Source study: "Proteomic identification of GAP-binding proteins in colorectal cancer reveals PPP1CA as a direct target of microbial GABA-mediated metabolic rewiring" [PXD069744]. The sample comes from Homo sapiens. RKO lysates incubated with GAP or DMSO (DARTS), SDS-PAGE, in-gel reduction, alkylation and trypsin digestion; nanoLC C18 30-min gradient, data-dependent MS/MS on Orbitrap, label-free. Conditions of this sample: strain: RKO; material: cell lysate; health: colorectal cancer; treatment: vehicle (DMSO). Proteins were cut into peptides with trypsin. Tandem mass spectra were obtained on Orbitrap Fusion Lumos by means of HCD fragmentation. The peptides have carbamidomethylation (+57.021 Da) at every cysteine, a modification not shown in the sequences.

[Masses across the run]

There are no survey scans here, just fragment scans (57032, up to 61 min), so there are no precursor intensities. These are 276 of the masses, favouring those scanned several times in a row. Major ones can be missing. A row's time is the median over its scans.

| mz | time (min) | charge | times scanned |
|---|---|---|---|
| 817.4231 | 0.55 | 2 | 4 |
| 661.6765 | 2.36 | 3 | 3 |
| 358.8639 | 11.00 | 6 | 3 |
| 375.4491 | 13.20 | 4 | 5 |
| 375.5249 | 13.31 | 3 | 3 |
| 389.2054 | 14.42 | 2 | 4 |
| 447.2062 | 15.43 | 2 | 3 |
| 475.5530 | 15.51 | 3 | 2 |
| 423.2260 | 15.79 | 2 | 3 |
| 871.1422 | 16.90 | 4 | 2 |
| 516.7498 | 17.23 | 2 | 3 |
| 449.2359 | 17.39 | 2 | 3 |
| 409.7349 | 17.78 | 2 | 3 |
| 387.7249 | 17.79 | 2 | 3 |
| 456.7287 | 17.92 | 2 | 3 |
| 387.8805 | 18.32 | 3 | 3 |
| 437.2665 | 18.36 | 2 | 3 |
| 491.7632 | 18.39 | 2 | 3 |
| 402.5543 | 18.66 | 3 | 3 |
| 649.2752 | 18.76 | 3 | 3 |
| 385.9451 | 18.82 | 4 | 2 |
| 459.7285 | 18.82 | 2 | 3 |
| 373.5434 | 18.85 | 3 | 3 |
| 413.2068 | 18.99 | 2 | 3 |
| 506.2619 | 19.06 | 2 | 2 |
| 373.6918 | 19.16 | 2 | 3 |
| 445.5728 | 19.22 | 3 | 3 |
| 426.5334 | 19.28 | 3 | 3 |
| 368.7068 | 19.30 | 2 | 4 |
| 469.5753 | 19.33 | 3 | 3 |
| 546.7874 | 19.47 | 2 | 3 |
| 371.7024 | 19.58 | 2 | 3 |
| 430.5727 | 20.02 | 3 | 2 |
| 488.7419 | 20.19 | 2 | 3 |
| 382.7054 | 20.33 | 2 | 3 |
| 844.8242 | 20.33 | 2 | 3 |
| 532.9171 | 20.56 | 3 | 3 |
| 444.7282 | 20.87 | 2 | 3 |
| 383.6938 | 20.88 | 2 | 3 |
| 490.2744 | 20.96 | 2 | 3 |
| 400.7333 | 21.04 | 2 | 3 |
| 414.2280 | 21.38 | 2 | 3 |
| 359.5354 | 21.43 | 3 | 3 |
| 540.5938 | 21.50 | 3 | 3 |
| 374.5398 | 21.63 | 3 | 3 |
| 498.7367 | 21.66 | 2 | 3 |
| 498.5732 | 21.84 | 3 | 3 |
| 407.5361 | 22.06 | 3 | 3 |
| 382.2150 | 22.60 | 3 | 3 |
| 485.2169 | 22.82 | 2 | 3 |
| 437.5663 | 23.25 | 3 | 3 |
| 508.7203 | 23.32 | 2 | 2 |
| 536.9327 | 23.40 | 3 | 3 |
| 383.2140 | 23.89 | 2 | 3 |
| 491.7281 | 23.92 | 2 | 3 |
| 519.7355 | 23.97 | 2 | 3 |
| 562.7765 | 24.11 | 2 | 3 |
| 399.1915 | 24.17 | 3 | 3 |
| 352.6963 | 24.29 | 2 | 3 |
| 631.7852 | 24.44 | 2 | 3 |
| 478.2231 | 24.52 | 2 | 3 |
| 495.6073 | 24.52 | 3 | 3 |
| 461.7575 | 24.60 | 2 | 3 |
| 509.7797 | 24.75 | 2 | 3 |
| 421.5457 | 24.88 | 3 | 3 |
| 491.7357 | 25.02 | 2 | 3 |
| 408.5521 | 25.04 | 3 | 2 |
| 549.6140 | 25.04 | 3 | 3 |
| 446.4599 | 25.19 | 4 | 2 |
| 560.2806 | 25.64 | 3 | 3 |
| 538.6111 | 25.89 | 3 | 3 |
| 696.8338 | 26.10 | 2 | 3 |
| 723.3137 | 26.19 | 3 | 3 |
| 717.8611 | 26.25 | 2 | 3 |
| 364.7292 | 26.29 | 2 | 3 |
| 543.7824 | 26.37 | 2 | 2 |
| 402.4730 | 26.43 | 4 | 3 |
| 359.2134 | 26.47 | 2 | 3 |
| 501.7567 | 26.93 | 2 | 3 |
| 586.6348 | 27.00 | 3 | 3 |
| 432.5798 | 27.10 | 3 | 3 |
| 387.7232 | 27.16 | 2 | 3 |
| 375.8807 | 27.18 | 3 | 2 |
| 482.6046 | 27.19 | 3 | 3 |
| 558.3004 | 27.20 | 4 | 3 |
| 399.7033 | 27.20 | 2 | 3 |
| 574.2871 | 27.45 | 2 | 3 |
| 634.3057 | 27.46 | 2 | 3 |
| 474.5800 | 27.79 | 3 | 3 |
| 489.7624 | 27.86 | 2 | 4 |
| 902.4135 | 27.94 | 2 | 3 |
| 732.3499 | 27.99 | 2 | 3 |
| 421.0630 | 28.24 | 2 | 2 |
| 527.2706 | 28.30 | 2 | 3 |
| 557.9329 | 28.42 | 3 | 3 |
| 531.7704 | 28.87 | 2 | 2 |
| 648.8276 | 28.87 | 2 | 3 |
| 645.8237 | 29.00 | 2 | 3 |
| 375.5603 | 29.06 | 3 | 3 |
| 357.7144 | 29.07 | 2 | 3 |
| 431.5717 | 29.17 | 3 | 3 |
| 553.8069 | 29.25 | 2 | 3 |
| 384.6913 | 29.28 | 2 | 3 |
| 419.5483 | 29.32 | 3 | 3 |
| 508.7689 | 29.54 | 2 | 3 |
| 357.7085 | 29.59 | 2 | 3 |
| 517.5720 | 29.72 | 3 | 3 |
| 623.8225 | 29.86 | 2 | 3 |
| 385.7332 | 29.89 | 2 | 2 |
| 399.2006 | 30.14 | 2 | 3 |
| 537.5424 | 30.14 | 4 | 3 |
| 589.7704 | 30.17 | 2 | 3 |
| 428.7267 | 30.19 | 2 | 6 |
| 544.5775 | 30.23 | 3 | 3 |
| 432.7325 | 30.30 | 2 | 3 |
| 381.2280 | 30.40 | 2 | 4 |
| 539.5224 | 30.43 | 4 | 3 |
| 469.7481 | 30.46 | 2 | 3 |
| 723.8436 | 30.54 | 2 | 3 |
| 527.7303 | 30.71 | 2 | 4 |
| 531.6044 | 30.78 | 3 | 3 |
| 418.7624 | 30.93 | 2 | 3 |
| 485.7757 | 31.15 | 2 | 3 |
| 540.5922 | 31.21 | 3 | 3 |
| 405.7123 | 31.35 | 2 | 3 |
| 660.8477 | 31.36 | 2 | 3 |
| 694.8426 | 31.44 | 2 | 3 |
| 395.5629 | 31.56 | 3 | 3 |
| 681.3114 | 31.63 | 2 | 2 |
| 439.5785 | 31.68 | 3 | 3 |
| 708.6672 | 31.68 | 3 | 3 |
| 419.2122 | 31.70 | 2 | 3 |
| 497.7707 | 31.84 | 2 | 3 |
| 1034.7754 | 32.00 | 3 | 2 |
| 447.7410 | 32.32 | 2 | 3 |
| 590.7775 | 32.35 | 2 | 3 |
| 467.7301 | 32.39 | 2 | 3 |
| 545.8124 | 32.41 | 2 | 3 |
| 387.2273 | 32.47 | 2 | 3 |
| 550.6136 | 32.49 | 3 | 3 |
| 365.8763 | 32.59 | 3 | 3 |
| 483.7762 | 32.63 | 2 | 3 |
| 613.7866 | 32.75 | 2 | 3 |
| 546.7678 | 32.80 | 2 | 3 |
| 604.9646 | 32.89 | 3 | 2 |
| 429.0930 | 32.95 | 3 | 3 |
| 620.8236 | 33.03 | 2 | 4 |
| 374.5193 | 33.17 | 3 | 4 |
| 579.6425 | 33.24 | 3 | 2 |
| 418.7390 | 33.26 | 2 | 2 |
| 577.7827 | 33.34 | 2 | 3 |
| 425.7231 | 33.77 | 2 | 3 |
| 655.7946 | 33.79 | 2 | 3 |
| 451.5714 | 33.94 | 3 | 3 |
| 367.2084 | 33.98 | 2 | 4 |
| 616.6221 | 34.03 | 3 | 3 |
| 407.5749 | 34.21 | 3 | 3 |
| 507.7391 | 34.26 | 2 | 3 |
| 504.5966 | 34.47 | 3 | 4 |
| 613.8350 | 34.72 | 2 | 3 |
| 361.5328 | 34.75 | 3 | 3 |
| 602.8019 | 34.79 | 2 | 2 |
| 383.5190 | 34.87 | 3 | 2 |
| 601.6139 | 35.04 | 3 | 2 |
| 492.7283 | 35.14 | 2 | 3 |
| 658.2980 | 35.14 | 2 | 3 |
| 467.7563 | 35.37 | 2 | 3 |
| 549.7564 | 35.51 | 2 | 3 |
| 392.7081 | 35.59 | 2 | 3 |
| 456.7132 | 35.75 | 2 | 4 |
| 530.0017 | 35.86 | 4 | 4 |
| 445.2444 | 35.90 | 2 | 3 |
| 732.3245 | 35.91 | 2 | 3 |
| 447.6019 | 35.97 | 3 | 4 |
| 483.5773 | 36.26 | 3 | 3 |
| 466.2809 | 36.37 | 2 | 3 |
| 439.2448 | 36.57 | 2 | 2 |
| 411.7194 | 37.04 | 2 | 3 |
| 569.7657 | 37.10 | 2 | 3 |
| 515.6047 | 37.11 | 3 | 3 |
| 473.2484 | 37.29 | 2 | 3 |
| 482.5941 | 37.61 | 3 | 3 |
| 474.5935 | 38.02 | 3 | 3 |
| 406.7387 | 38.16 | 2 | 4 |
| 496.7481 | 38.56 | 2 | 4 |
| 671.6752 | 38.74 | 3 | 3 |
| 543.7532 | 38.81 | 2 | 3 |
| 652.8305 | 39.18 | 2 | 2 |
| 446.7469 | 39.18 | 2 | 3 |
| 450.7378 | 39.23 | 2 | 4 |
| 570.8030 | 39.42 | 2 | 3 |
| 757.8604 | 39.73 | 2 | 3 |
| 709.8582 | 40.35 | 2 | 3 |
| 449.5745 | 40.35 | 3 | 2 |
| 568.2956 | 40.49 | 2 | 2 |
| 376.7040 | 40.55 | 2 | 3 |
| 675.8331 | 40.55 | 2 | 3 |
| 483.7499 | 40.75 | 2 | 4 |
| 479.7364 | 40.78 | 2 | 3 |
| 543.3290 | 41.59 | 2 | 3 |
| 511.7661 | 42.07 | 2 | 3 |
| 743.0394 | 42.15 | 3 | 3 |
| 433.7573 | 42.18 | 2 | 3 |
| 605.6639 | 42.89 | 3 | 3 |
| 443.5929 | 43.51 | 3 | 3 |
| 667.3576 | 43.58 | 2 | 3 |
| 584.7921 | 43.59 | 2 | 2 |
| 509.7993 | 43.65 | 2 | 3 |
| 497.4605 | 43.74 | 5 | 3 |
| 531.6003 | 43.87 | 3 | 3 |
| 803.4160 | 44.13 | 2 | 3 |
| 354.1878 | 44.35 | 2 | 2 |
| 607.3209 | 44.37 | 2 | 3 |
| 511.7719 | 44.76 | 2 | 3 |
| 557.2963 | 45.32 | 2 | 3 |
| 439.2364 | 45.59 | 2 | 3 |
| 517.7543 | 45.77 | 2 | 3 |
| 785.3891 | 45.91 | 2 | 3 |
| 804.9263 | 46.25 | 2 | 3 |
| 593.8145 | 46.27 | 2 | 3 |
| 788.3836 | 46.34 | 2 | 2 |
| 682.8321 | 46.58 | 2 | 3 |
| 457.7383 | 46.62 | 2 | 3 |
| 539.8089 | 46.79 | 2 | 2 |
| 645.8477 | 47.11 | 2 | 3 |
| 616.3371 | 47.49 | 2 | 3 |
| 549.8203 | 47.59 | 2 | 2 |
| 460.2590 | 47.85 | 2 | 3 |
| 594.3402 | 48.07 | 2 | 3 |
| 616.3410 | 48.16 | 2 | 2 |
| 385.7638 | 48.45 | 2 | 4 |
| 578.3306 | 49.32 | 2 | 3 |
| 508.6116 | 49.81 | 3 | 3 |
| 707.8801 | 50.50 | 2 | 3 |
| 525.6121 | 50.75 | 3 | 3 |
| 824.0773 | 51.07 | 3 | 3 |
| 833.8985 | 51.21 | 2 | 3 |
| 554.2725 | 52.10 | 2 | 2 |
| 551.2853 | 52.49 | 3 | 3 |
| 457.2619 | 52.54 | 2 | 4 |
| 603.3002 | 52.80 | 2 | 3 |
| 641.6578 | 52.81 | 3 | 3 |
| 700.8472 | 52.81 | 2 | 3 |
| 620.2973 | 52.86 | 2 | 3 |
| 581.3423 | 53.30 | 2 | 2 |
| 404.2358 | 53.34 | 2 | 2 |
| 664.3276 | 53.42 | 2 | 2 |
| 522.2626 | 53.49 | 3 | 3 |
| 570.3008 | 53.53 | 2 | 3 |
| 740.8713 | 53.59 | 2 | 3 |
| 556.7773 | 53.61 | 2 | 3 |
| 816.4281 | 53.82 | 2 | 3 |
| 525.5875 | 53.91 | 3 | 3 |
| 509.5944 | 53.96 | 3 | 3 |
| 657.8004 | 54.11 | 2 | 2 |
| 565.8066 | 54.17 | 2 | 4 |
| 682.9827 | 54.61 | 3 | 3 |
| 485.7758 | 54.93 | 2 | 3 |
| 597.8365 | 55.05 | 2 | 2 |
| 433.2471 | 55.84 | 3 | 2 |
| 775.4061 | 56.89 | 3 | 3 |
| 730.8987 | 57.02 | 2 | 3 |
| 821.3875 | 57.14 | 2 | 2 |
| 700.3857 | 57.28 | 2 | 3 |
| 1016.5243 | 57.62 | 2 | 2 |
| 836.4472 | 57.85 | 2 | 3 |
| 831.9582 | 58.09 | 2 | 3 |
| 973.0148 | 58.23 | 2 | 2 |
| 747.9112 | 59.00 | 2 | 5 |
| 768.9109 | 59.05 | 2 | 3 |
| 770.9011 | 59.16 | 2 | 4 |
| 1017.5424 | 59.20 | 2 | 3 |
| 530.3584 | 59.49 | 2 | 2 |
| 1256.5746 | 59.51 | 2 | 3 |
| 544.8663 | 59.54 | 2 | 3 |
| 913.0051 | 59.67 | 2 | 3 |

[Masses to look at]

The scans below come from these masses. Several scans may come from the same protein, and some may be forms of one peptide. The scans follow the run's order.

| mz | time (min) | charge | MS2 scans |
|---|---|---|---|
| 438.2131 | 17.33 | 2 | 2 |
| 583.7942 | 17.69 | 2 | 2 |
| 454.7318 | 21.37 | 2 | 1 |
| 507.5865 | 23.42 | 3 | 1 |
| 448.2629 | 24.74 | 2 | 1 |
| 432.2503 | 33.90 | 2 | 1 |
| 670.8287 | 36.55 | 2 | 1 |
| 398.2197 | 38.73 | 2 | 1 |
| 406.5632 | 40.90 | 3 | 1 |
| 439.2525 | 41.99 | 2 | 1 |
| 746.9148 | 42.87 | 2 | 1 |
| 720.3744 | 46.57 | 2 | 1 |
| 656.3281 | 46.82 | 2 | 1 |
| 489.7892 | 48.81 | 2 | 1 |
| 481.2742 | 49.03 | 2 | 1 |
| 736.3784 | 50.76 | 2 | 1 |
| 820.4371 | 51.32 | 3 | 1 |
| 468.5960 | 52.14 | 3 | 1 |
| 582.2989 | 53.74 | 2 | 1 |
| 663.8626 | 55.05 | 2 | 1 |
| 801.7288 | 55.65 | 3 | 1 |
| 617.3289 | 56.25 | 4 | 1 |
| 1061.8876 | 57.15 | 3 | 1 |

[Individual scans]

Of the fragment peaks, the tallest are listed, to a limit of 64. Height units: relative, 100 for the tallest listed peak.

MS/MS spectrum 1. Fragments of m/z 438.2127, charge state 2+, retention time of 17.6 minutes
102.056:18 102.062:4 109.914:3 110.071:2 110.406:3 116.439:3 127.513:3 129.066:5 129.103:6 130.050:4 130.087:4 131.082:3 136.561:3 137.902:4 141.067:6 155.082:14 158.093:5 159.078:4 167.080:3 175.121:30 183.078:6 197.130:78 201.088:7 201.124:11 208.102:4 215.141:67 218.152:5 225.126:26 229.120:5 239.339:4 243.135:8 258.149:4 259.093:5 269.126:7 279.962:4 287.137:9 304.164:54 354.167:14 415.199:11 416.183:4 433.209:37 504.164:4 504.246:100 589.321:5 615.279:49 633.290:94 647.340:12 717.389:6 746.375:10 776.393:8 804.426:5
Suggested sequence: ELEAEER
Certainty: 0.99
Alternatives: none close
Protein: Large ribosomal subunit protein mL64 (GADD45GIP1, Q8TAE8)
Peak labels:
a1	102.06
y1-NH3	158.09
y1	175.12
int. EA-H2O	183.08
int. EA	201.09
a2	215.14
b2-H2O	225.13
b2	243.14
int. EE	259.09
y2-NH3	287.14
y2	304.16
b3-H2O	354.17
y3-H2O	415.20
y3-NH3	416.18
y3	433.21
y4	504.25
y5-H2O	615.28
y5	633.29
y6	746.38

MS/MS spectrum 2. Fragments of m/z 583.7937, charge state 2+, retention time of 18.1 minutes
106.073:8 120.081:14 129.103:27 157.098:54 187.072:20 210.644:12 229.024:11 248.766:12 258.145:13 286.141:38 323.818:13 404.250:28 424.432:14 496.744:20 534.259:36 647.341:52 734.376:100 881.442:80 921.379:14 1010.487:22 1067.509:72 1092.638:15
Suggested sequence: VGEFSGAN[Deamidated]KEK
Certainty: 0.95
Alternatives: none close
Protein: Thioredoxin (TXN, P10599)
Peak labels:
imm F	120.08
a2	129.10
b2	157.10
int. GE	187.07
a3	258.15
b3	286.14
y3	404.25
y9-H2O++	496.74
y10++	534.26
y6	647.34
y7	734.38
y8	881.44
y9	1010.49
y10	1067.51

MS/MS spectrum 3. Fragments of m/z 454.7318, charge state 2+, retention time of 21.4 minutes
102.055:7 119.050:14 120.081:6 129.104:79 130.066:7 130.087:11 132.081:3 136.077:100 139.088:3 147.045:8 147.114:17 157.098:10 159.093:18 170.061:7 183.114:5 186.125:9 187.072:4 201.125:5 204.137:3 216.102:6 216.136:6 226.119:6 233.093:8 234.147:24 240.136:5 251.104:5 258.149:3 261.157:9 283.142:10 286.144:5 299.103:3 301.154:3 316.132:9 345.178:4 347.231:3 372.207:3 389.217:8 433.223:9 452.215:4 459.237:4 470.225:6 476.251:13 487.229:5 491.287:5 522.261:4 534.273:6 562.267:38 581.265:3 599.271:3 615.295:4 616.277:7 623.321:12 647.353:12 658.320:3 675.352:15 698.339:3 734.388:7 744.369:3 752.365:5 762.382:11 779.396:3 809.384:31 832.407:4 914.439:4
Against scan 2, the neutral mass is about 258.12 Da lighter. The peaks in common include that scan's b2 and b3. Moved by the same mass: scan 2's y6 to 389.22 (y4 here), y7 to 476.25 (y5 here), y8 to 623.32 (y6 here), y9 to 752.37 (y7 here), y10 to 809.38 (y8 here).
Suggested sequence: VGEFSGANK
Certainty: 0.99
Alternatives: none close
Protein: Thioredoxin (TXN, P10599)
Peak labels:
imm E	102.06
imm F	120.08
a2	129.10
y1-NH3	130.09
b2-H2O	139.09
y1	147.11
b2	157.10
a3	258.15
y2	261.16
b3	286.14
y4	389.22
y5	476.25
y6	623.32
y7	752.37
y8	809.38

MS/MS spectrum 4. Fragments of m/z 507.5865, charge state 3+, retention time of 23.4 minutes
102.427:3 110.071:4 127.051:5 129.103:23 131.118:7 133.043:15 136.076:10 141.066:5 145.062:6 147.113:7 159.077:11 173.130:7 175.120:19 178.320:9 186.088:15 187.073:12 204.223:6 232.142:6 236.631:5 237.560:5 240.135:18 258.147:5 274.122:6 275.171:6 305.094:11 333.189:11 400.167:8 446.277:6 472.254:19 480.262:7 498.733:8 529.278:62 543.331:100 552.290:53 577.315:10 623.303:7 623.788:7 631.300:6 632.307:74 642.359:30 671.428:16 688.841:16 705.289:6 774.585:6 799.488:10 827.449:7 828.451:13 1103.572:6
Suggested sequence: GSLCSGCQKPITGR
Certainty: 0.99
Alternatives: none close
Protein: Paxillin (PXN, P49023)
Peak labels:
b2-H2O	127.05
imm C(cam)	133.04
int. TG-H2O	141.07
b2	145.06
int. TG	159.08
y1	175.12
y2	232.14
b3-H2O	240.14
b3	258.15
int. LC	274.12
int. CSG	305.09
y3	333.19
b4-H2O	400.17
y4	446.28
y8++	480.26
y5	543.33
y10++	552.29
y11-H2O++	623.30
y11-NH3++	623.79
y11++	632.31
y6	671.43
y12++	688.84
y7	799.49
y10	1103.57

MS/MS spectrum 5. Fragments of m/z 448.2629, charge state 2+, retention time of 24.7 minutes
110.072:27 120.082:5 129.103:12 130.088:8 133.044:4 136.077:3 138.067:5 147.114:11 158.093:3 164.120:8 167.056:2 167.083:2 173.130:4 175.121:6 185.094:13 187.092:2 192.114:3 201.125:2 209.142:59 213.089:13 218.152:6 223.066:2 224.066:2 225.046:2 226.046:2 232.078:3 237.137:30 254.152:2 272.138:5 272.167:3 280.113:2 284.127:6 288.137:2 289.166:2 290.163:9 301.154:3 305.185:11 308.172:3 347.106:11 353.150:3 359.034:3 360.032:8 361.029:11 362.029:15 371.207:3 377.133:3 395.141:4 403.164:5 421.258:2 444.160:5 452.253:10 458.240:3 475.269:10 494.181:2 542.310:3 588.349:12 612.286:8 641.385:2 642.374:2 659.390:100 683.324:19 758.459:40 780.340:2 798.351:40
Suggested sequence: HVALSVGGR
Certainty: 0.99
Alternatives: none close
Protein: NudC domain-containing protein 2 (NUDCD2, Q8WVJ2)
Peak labels:
imm H	110.07
y1-NH3	158.09
int. LS-CO	173.13
y1	175.12
int. LS	201.13
a2	209.14
b2	237.14
y3-NH3	272.14
y3	289.17
b3-H2O	290.16
int. SVGG	301.15
b3	308.17
y4-NH3	371.21
b4	421.26
y5-NH3	458.24
y5	475.27
y6	588.35
y7-H2O	641.39
y7-NH3	642.37
y7	659.39
y8	758.46

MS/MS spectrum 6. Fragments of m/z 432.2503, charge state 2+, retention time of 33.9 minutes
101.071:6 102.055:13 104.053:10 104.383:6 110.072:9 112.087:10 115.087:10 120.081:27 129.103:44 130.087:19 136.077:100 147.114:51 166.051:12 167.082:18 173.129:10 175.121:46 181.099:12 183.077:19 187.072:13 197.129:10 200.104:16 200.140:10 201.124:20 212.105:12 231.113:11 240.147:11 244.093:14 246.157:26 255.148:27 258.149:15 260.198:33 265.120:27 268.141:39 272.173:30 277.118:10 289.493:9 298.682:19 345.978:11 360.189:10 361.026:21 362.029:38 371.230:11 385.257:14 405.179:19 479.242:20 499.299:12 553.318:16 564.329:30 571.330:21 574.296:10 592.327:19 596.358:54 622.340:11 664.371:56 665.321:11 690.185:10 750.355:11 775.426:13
Suggested sequence: [Gln->pyro-Glu]-QRPNLPR
Certainty: 0.99
Alternatives: none close
Protein: TraB domain-containing protein (TRABD, Q9H4I3)
Peak labels:
imm Q	101.07
imm R-NH3	112.09
y1	175.12
b4-H2O++	231.11
a2	240.15
y2-NH3	255.15
b2	268.14
y2	272.17
y5++	298.68
y3	385.26
b4	479.24
y4	499.30
a5	564.33
b5	592.33
y5	596.36

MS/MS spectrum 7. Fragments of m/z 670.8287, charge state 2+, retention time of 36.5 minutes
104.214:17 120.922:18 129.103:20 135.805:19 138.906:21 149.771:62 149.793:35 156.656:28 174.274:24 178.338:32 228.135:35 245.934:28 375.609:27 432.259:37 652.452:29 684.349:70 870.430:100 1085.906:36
Suggested sequence: INNEWHDAVSR
Certainty: 0.85
Alternatives: other [0.15]
Protein: Aldehyde dehydrogenase, mitochondrial (ALDH2, P05091)
Peak labels:
b2	228.14
y4	432.26
y6	684.35
y7	870.43

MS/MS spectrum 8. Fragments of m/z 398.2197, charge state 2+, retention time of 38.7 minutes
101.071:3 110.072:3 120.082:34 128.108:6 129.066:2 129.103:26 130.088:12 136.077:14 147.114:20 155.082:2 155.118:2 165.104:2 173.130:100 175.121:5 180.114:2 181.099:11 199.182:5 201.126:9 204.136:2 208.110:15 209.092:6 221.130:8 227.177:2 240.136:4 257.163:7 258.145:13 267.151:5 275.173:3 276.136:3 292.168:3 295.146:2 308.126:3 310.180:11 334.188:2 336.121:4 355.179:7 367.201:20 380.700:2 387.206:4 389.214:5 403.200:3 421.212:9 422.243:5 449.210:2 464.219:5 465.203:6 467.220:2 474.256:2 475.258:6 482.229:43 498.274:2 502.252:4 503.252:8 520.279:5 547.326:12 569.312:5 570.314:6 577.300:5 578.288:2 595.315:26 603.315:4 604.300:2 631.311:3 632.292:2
Suggested sequence: LSLDYGK
Certainty: 0.80
Alternatives: other [0.20]
Protein: Tubulin alpha-8 chain (TUBA8, Q9NY65), if the peptide is right
Peak labels:
y1-H2O	129.10
y1-NH3	130.09
imm Y	136.08
y1	147.11
a2	173.13
b2	201.13
y2	204.14
int. DYG	336.12
y3	367.20
parent-H2O++	389.21
int. LDYG	449.21
y4-H2O	464.22
y4-NH3	465.20
y4	482.23
y5-H2O	577.30
y5-NH3	578.29
y5	595.32
b6-H2O	631.31

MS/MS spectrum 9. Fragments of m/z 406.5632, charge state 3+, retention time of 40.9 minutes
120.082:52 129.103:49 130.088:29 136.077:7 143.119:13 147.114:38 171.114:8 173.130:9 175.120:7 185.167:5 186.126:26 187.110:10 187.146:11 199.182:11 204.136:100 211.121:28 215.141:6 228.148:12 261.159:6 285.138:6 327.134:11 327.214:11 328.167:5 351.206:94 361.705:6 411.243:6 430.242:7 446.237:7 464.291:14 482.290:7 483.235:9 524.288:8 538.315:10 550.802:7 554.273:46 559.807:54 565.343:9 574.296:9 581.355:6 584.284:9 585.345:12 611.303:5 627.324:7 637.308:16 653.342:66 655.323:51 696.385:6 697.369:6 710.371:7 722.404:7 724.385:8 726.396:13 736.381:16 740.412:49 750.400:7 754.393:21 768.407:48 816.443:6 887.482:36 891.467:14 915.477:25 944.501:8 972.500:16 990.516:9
Suggested sequence: VARPGGDTIFGK
Certainty: 0.99
Alternatives: none close
Protein: Adenosine 5'-monophosphoramidase HINT1 (HINT1, P49773)
Peak labels:
imm F	120.08
y1-H2O	129.10
y1-NH3	130.09
a2	143.12
y1	147.11
b2	171.11
y2-H2O	186.13
y2-NH3	187.11
int. TI-CO	187.15
y2	204.14
int. TI	215.14
int. AR	228.15
int. PGGD	327.13
b3	327.21
y3	351.21
y9++	446.24
y4	464.29
y10++	524.29
b6	538.32
y11-H2O++	550.80
y11++	559.81
y5	565.34
b7	653.34
a8	726.40
b8-H2O	736.38
b8	754.39
y9	891.47

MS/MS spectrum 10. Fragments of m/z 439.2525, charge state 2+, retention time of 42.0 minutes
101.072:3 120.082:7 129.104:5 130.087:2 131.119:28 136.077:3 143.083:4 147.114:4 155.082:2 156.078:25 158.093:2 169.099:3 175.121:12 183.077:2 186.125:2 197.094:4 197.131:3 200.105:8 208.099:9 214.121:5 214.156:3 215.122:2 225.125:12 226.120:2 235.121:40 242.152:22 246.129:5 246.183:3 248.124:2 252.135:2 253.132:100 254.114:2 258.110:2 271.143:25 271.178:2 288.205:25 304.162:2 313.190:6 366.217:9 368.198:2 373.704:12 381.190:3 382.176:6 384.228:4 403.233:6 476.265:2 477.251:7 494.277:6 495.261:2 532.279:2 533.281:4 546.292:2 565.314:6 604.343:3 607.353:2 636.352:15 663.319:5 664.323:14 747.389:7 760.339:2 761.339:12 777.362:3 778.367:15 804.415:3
Suggested sequence: LQAAQLPH
Certainty: 0.99
Alternatives: none close
Protein: Macrosialin (CD68, P34810)
Peak labels:
imm Q	101.07
int. AA	143.08
y1	156.08
int. QA	200.11
a2	214.16
b2-NH3	225.13
y2-H2O	235.12
b2	242.15
y2	253.13
int. QAA	271.14
b3	313.19
y3	366.22
b4	384.23
y4-H2O	476.27
y4-NH3	477.25
y4	494.28
b5-NH3	495.26
y5	565.31
y6	636.35
y7-NH3	747.39

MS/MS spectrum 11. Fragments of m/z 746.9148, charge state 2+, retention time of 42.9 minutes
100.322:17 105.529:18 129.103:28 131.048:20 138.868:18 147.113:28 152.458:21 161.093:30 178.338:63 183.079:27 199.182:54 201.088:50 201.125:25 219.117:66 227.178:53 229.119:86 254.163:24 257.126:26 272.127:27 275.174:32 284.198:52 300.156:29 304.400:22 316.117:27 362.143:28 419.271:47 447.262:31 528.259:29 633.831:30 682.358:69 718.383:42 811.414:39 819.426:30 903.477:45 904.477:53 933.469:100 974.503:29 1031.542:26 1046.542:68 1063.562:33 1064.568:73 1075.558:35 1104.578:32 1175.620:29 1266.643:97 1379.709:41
Suggested sequence: ILGYINTGKQ[Deamidated]EGAK
Certainty: 0.90
Alternatives: none close
Protein: Aldehyde dehydrogenase, mitochondrial (ALDH2, P05091)
Peak labels:
y1-H2O	129.10
y1	147.11
a2	199.18
y2-NH3	201.13
b2	227.18
y3	275.17
b3	284.20
int. Q[Deamidated]EG	316.12
a4	419.27
b4	447.26
y12++	633.83
y7	718.38
y8	819.43
y9	933.47
y10	1046.54
y12	1266.64
y13	1379.71

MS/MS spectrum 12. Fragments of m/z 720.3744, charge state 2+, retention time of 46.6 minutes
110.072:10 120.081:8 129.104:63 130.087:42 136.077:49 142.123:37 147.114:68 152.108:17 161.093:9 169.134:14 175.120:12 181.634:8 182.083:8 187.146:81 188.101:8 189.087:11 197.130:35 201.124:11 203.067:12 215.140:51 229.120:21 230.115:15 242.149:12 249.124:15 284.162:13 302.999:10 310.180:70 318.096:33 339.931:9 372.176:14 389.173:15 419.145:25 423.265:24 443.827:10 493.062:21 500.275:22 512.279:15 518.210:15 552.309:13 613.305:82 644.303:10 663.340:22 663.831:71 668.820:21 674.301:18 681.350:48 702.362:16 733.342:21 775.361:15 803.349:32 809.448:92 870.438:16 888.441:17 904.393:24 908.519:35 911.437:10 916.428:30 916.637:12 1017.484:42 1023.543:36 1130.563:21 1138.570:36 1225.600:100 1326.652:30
Suggested sequence: LTSDDVKEQ[Deamidated]IYK
Certainty: 0.99
Alternatives: none close
Protein: Small ribosomal subunit protein uS15 (RPS13, P62277)
Peak labels:
y1-H2O	129.10
y1-NH3	130.09
imm Y	136.08
y1	147.11
int. TS-CO	161.09
a2	187.15
int. TS	189.09
b2-H2O	197.13
int. SD	203.07
b2	215.14
b3-H2O	284.16
y2	310.18
int. SDD	318.10
int. TSDD	419.15
y3	423.27
int. KEQ[Deamidated]I	500.28
y8++	512.28
y4	552.31
y10++	613.31
y5-H2O	663.34
y11++	663.83
y5	681.35
y6	809.45
b8-H2O	870.44
b8	888.44
y7	908.52
b9	1017.48
y8	1023.54
b10	1130.56
y9	1138.57
y10	1225.60
y11	1326.65

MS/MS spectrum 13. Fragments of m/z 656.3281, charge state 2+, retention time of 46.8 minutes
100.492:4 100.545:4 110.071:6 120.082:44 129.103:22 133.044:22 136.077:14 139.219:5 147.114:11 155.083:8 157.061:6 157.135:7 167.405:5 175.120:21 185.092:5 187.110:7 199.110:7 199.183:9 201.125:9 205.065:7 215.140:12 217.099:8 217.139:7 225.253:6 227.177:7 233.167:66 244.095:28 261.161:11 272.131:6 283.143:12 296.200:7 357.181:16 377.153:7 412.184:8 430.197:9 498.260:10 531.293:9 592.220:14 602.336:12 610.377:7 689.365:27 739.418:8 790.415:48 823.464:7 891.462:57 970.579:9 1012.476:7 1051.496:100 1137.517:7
Suggested sequence: FICTTSAIQN[Deamidated]R
Certainty: 0.60
Alternatives: FICTTSAIQ[Deamidated]NR [0.40]
The site of the modification is ambiguous.
Protein: ATP-citrate synthase (ACLY, P53396)
Peak labels (best match):
imm F	120.08
imm C(cam)	133.04
y1	175.12
a2	233.17
int. QN[Deamidated]	244.10
b2	261.16
int. IQN[Deamidated]	357.18
y4	531.29
y5	602.34
y6	689.37
y7	790.42
y8	891.46
y9	1051.50

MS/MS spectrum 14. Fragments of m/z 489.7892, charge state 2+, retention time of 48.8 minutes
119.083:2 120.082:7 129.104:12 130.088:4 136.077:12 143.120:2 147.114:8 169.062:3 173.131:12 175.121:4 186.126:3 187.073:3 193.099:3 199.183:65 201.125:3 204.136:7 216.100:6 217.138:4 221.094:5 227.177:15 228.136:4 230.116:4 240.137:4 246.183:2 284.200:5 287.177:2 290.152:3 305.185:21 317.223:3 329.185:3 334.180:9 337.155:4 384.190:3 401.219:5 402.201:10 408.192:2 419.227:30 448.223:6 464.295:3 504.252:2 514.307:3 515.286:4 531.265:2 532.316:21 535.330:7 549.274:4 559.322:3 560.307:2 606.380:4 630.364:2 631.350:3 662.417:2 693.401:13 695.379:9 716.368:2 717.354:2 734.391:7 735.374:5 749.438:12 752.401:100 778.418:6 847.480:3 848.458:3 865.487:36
Relative to scan 11, the neutral mass is about 514.25 Da lighter. Recurring here: scan 11's b2, b3 and y1. Shifted by that mass: that scan's y7 to 204.14 (y2 here), y9 to 419.23 (y4 here), y12 to 752.40 (y7 here).
Suggested sequence: ILGYINTGK
Certainty: 0.99
Alternatives: none close
Protein: Aldehyde dehydrogenase, mitochondrial (ALDH2, P05091)
Peak labels:
y1-H2O	129.10
y1-NH3	130.09
imm Y	136.08
y1	147.11
y2-H2O	186.13
int. GY-CO	193.10
a2	199.18
y2	204.14
int. NT	216.10
int. GY	221.09
b2	227.18
int. IN	228.14
b3	284.20
y3-H2O	287.18
y3	305.19
int. INT	329.19
int. LGY	334.18
y4-H2O	401.22
y4-NH3	402.20
y4	419.23
int. GYIN	448.22
y5-H2O	514.31
y5-NH3	515.29
y5	532.32
y6	695.38
y7-H2O	734.39
y7-NH3	735.37
y7	752.40
y8-H2O	847.48
y8-NH3	848.46
y8	865.49

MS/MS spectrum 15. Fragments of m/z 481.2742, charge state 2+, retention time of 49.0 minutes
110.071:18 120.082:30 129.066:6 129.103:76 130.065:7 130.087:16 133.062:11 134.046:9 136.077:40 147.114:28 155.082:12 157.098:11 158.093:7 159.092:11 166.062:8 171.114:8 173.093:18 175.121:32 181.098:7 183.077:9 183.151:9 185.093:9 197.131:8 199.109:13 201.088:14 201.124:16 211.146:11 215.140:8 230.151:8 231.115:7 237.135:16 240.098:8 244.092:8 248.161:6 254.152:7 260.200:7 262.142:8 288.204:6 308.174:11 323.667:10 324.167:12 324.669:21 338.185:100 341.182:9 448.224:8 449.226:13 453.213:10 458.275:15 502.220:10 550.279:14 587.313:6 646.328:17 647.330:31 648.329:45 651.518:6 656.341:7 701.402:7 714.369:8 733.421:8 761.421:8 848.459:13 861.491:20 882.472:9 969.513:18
Suggested sequence: not identified

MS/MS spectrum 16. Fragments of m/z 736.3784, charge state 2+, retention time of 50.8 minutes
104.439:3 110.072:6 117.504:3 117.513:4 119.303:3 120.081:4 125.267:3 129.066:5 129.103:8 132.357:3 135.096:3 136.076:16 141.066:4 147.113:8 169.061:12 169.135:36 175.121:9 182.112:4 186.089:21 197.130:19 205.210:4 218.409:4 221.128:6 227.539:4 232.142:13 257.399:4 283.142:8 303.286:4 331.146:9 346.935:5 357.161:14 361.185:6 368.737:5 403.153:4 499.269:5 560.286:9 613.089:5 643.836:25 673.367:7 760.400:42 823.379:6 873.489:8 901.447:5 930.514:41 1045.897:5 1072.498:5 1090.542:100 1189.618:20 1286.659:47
Suggested sequence: GQPVCGLSLQAEGR
Certainty: 0.99
Alternatives: none close
Protein: Protoporphyrinogen oxidase (PPOX, P50336)
Peak labels:
b2-NH3	169.06
int. PV-CO	169.14
y1	175.12
b2	186.09
int. PV	197.13
y2	232.14
b3	283.14
int. CGL	331.15
int. PVC	357.16
y3	361.19
y5	560.29
y12++	643.84
y6	673.37
y7	760.40
y8	873.49
y9	930.51
y10	1090.54
y11	1189.62
y12	1286.66

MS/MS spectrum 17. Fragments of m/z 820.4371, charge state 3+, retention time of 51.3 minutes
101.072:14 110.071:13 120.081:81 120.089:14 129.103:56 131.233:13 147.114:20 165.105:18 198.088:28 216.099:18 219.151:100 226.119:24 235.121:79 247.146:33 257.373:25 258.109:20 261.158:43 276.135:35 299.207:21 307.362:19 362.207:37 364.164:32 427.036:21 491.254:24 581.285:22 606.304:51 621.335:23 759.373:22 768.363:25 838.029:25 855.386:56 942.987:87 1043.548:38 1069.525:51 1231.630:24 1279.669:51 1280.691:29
Suggested sequence: VFQSLPHENKPLTLSNYQ[Deamidated]TNK
Certainty: 0.85
Alternatives: other [0.15]
Protein: Cystatin-B (CSTB, P04080)
Peak labels:
imm Q	101.07
imm H	110.07
imm F	120.08
y1-H2O	129.10
y1	147.11
int. QS-H2O	198.09
int. QS	216.10
a2	219.15
int. PH	235.12
b2	247.15
y2	261.16
int. FQ	276.14
y3	362.21
int. PHE	364.16
y4	491.25
int. PHENK	606.30
y6	768.36
y7	855.39
y16++	942.99
y9	1069.53
y11	1279.67

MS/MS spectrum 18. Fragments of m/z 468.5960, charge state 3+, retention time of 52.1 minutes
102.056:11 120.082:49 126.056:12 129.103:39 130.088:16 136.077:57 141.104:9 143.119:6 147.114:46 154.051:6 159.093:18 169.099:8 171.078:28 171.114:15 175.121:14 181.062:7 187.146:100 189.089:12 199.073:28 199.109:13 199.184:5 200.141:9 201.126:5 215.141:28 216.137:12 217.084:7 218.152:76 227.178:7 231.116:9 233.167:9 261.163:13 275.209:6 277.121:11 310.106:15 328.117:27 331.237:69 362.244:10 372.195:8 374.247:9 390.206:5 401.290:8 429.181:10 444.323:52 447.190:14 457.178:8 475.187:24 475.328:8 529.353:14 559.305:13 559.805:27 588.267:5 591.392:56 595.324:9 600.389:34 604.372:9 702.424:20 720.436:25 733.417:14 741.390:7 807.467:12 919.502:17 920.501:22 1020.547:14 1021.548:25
Suggested sequence: TLAPTWEELSKK at M+1
Certainty: 0.90
Alternatives: none close
Protein: Thioredoxin domain-containing protein 5 (TXNDC5, Q8NBS9)
Peak labels:
imm E	102.06
y1-H2O	129.10
y1-NH3	130.09
y1	147.11
imm W	159.09
a2	187.15
b2	215.14
y2	275.21
y3	362.24
y4	475.33
y9++	559.31
y9++ isotope	559.81
y5	604.37
y6	733.42
y7	919.50
y7 isotope	920.50
y8	1020.55
y8 isotope	1021.55
Apparently also in the isolation window: ESEFLLAK [z=2] - b2 217.08, y2 218.15, y3 331.24, y4 444.32, y5 591.39, y6 720.44, y7 807.47

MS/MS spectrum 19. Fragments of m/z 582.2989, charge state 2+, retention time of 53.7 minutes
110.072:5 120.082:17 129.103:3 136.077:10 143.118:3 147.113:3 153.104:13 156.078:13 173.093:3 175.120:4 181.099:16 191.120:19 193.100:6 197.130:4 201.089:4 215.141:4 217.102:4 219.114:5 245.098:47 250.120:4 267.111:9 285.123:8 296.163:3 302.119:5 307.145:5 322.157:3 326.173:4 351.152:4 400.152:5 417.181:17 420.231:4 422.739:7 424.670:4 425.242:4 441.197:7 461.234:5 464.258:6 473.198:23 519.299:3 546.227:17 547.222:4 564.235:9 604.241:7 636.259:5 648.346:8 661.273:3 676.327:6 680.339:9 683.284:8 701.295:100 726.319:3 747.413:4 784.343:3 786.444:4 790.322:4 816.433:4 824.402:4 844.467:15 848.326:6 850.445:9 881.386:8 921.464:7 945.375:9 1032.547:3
Suggested sequence: MSTPVEVLCK
Certainty: 0.90
Alternatives: none close
Protein: Casein kinase I isoform alpha (CSNK1A1, P48729) (or a close relative)
Peak labels:
y1-H2O	129.10
y1	147.11
b3-H2O	302.12
y2	307.15
b4	417.18
y3	420.23
y7++	422.74
y8-H2O++	464.26
y4	519.30
y5	648.35
y6	747.41
y7	844.47
y9	1032.55
Apparently also in the isolation window: AFPM[Oxidation]PGFDEH [z=2] - y1 156.08, b2 219.11, y2 285.12, y3 400.15, y4 547.22, y5 604.24, y6 701.30, y7 848.33

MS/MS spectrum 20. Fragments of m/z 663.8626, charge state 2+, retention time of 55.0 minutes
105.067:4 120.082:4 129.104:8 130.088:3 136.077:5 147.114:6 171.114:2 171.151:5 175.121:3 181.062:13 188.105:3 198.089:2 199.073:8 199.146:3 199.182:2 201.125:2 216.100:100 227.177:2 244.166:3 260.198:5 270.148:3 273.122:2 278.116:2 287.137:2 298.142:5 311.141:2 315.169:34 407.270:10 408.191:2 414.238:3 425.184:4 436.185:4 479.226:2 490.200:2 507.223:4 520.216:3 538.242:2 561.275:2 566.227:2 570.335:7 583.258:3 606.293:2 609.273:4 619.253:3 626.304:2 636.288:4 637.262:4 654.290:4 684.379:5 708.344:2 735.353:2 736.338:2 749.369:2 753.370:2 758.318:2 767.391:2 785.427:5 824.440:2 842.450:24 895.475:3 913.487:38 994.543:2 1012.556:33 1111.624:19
Suggested sequence: SQVVAGTNYFIK
Certainty: 0.99
Alternatives: none close
Protein: Cystatin-B (CSTB, P04080)
Peak labels:
imm F	120.08
y1-H2O	129.10
y1-NH3	130.09
imm Y	136.08
y1	147.11
int. VA	171.11
int. VV-CO	171.15
a2	188.11
b2-H2O	198.09
b2-NH3	199.07
int. VV	199.15
b2	216.10
y2	260.20
int. GTN	273.12
int. NY	278.12
b3-NH3	298.14
int. YF	311.14
b3	315.17
y3	407.27
b4	414.24
int. NYF	425.18
int. GTNY	436.19
y4	570.34
y5	684.38
y6	785.43
y7-H2O	824.44
y7	842.45
y8-H2O	895.48
y8	913.49
y9-H2O	994.54
y9	1012.56
y10	1111.62

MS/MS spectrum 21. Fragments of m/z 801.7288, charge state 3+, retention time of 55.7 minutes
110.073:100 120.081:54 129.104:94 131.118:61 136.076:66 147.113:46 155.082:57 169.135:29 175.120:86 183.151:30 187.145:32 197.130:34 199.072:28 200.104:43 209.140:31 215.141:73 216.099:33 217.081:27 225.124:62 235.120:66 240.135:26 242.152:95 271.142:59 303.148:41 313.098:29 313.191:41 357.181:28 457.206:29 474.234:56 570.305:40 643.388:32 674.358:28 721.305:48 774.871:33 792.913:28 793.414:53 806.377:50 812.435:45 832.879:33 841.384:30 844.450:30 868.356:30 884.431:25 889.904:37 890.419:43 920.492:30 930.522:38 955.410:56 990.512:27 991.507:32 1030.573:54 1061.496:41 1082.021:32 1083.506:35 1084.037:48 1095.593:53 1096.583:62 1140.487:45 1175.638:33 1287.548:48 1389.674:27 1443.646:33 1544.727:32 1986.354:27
Suggested sequence: LQAAQLPHTGVFGQSFSCPSDR
Certainty: 0.99
Alternatives: none close
Protein: Macrosialin (CD68, P34810)
Peak labels:
imm H	110.07
imm F	120.08
y1	175.12
b2-NH3	225.12
b2	242.15
int. QAA	271.14
b3	313.19
y4-NH3	457.21
y4	474.23
y6	721.31
y15-NH3++	832.88
y15++	841.38
y7	868.36
y16++	889.90
y8	955.41
y10	1140.49
y11	1287.55
y13	1443.65

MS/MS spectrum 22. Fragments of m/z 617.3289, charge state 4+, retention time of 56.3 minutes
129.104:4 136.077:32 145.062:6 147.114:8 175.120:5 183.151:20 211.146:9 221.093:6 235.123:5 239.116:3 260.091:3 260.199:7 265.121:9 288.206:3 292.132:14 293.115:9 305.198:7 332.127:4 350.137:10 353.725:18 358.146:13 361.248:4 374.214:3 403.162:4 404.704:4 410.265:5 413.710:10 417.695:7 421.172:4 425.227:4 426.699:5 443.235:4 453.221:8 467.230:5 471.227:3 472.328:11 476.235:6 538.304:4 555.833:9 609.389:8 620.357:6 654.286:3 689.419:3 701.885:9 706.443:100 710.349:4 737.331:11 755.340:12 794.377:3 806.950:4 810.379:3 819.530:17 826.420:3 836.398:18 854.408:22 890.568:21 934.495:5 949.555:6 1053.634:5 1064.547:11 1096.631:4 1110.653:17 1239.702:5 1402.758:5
Suggested sequence: SGDGVTHTVPIYEGYALPHAILR
Certainty: 0.99
Alternatives: none close
Protein: Actin, cytoplasmic 2 (ACTG1, P63261) (or a close relative)
Peak labels:
imm Y	136.08
b2	145.06
y1	175.12
int. PI-CO	183.15
int. PI	211.15
int. GY	221.09
int. PH	235.12
int. TH	239.12
b3	260.09
int. YE-CO	265.12
y2	288.21
int. GYA	292.13
int. YE	293.12
y5++	305.20
int. YEG-H2O	332.13
int. YEG	350.14
y6++	353.73
int. PIY	374.21
y7++	410.27
b10-H2O++	467.23
y4	472.33
b10++	476.24
y14+++	538.30
y10++	555.83
y5	609.39
y11++	620.36
b7	654.29
y6-NH3	689.42
y12++	701.89
y6	706.44
b8-H2O	737.33
b8	755.34
y14++	806.95
y7	819.53
b9-H2O	836.40
b9	854.41
y8	890.57
y9	1053.63
b11	1064.55
y10	1110.65
y11	1239.70
y12	1402.76

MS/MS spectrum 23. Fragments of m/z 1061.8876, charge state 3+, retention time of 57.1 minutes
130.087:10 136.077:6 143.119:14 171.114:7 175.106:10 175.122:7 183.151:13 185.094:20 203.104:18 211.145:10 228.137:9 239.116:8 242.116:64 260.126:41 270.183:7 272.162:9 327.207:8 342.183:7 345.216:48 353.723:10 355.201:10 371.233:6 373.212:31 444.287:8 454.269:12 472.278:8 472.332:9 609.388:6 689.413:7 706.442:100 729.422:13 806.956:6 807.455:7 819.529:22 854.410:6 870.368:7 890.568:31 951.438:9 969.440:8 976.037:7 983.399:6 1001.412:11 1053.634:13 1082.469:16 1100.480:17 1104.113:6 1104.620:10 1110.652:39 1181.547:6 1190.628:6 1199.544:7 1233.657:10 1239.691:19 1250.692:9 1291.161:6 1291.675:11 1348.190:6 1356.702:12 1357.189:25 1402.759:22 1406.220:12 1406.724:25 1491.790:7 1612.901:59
Compared with scan 22, this peptide measures about 717.35 Da heavier. The peaks in common include scan 22's y6++, y7, y8, y9, y10, y11, y12 and y14++.
Suggested sequence: TTGIVMDSGDGVTHTVPIYEGYALPHAILR
Certainty: 0.99
Alternatives: none close
Protein: Actin, cytoplasmic 2 (ACTG1, P63261) (or a close relative)
Peak labels:
imm Y	136.08
int. GI-CO	143.12
int. GI	171.11
a2	175.11
y1	175.12
int. PI-CO	183.15
b2-H2O	185.09
b2	203.10
int. PI	211.15
int. TH	239.12
b3-H2O	242.12
b3	260.13
int. GIV	270.18
int. TGI	272.16
y6-NH3++	345.22
y6++	353.72
b4-H2O	355.20
int. TGIV	371.23
b4	373.21
a5	444.29
b5-H2O	454.27
b5	472.28
y4	472.33
y5	609.39
y6-NH3	689.41
y6	706.44
y14++	806.96
y14++ isotope	807.46
y7	819.53
y8	890.57
y9	1053.63
y20++	1104.11
y20++ isotope	1104.62
y10	1110.65
y23++	1233.66
y11	1239.69
y24++	1291.16
y25-NH3++	1348.19
y25++	1356.70
y12	1402.76
y26++	1406.22
y26++ isotope	1406.72
y14	1612.90

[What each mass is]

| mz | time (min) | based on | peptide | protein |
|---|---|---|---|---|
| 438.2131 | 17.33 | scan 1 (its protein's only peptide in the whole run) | ELEAEER | GADD45GIP1 (rests on one peptide) |
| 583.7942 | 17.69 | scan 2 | VGEFSGAN[Deamidated]KEK | TXN |
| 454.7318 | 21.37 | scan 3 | VGEFSGANK | TXN |
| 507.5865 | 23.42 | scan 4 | GSLCSGCQKPITGR | PXN |
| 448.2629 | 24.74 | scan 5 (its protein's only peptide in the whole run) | HVALSVGGR | NUDCD2 (rests on one peptide) |
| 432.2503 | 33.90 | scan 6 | [Gln->pyro-Glu]-QRPNLPR | TRABD |
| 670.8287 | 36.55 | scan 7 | INNEWHDAVSR | ALDH2 |
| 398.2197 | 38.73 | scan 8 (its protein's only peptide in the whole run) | LSLDYGK (uncertain) | TUBA8, if the peptide is right (rests on one peptide) |
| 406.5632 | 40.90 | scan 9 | VARPGGDTIFGK | HINT1 |
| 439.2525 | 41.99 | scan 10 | LQAAQLPH | CD68 |
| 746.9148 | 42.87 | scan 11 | ILGYINTGKQ[Deamidated]EGAK | ALDH2 |
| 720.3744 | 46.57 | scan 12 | LTSDDVKEQ[Deamidated]IYK | RPS13 |
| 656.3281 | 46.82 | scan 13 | FICTTSAIQN[Deamidated]R (site uncertain) | ACLY |
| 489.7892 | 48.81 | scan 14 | ILGYINTGK | ALDH2 |
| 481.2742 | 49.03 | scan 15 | no label | - |
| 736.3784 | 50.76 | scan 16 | GQPVCGLSLQAEGR | PPOX |
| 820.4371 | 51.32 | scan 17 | VFQSLPHENKPLTLSNYQ[Deamidated]TNK | CSTB |
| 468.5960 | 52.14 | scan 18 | TLAPTWEELSKK at M+1 | TXNDC5 |
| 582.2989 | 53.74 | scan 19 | MSTPVEVLCK | CSNK1A1 (or a close relative) |
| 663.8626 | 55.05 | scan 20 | SQVVAGTNYFIK | CSTB |
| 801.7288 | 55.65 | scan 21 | LQAAQLPHTGVFGQSFSCPSDR | CD68 |
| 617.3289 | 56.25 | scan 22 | SGDGVTHTVPIYEGYALPHAILR | ACTG1 (or a close relative) |
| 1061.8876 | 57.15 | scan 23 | TTGIVMDSGDGVTHTVPIYEGYALPHAILR | ACTG1 (or a close relative) |

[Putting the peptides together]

- Scans 2 and 3: 2 peptides of Thioredoxin (TXN, P10599). These scans cover residues 86-96 of its 105 residues.
- Scans 7, 11 and 14: 3 peptides of Aldehyde dehydrogenase, mitochondrial (ALDH2, P05091). These scans cover residues 41-51 and 370-383 of its 517 residues.
- Scans 10 and 21: 2 peptides of Macrosialin (CD68, P34810). These scans cover residues 297-318 of its 354 residues.
- Scans 17 and 20: 2 peptides of Cystatin-B (CSTB, P04080). These scans cover residues 45-56 and 69-89 of its 98 residues.
- Scans 22 and 23: 2 peptides of Actin, cytoplasmic 2 (ACTG1, P63261). These scans cover residues 148-177 of its 375 residues. Each could also come from a close relative.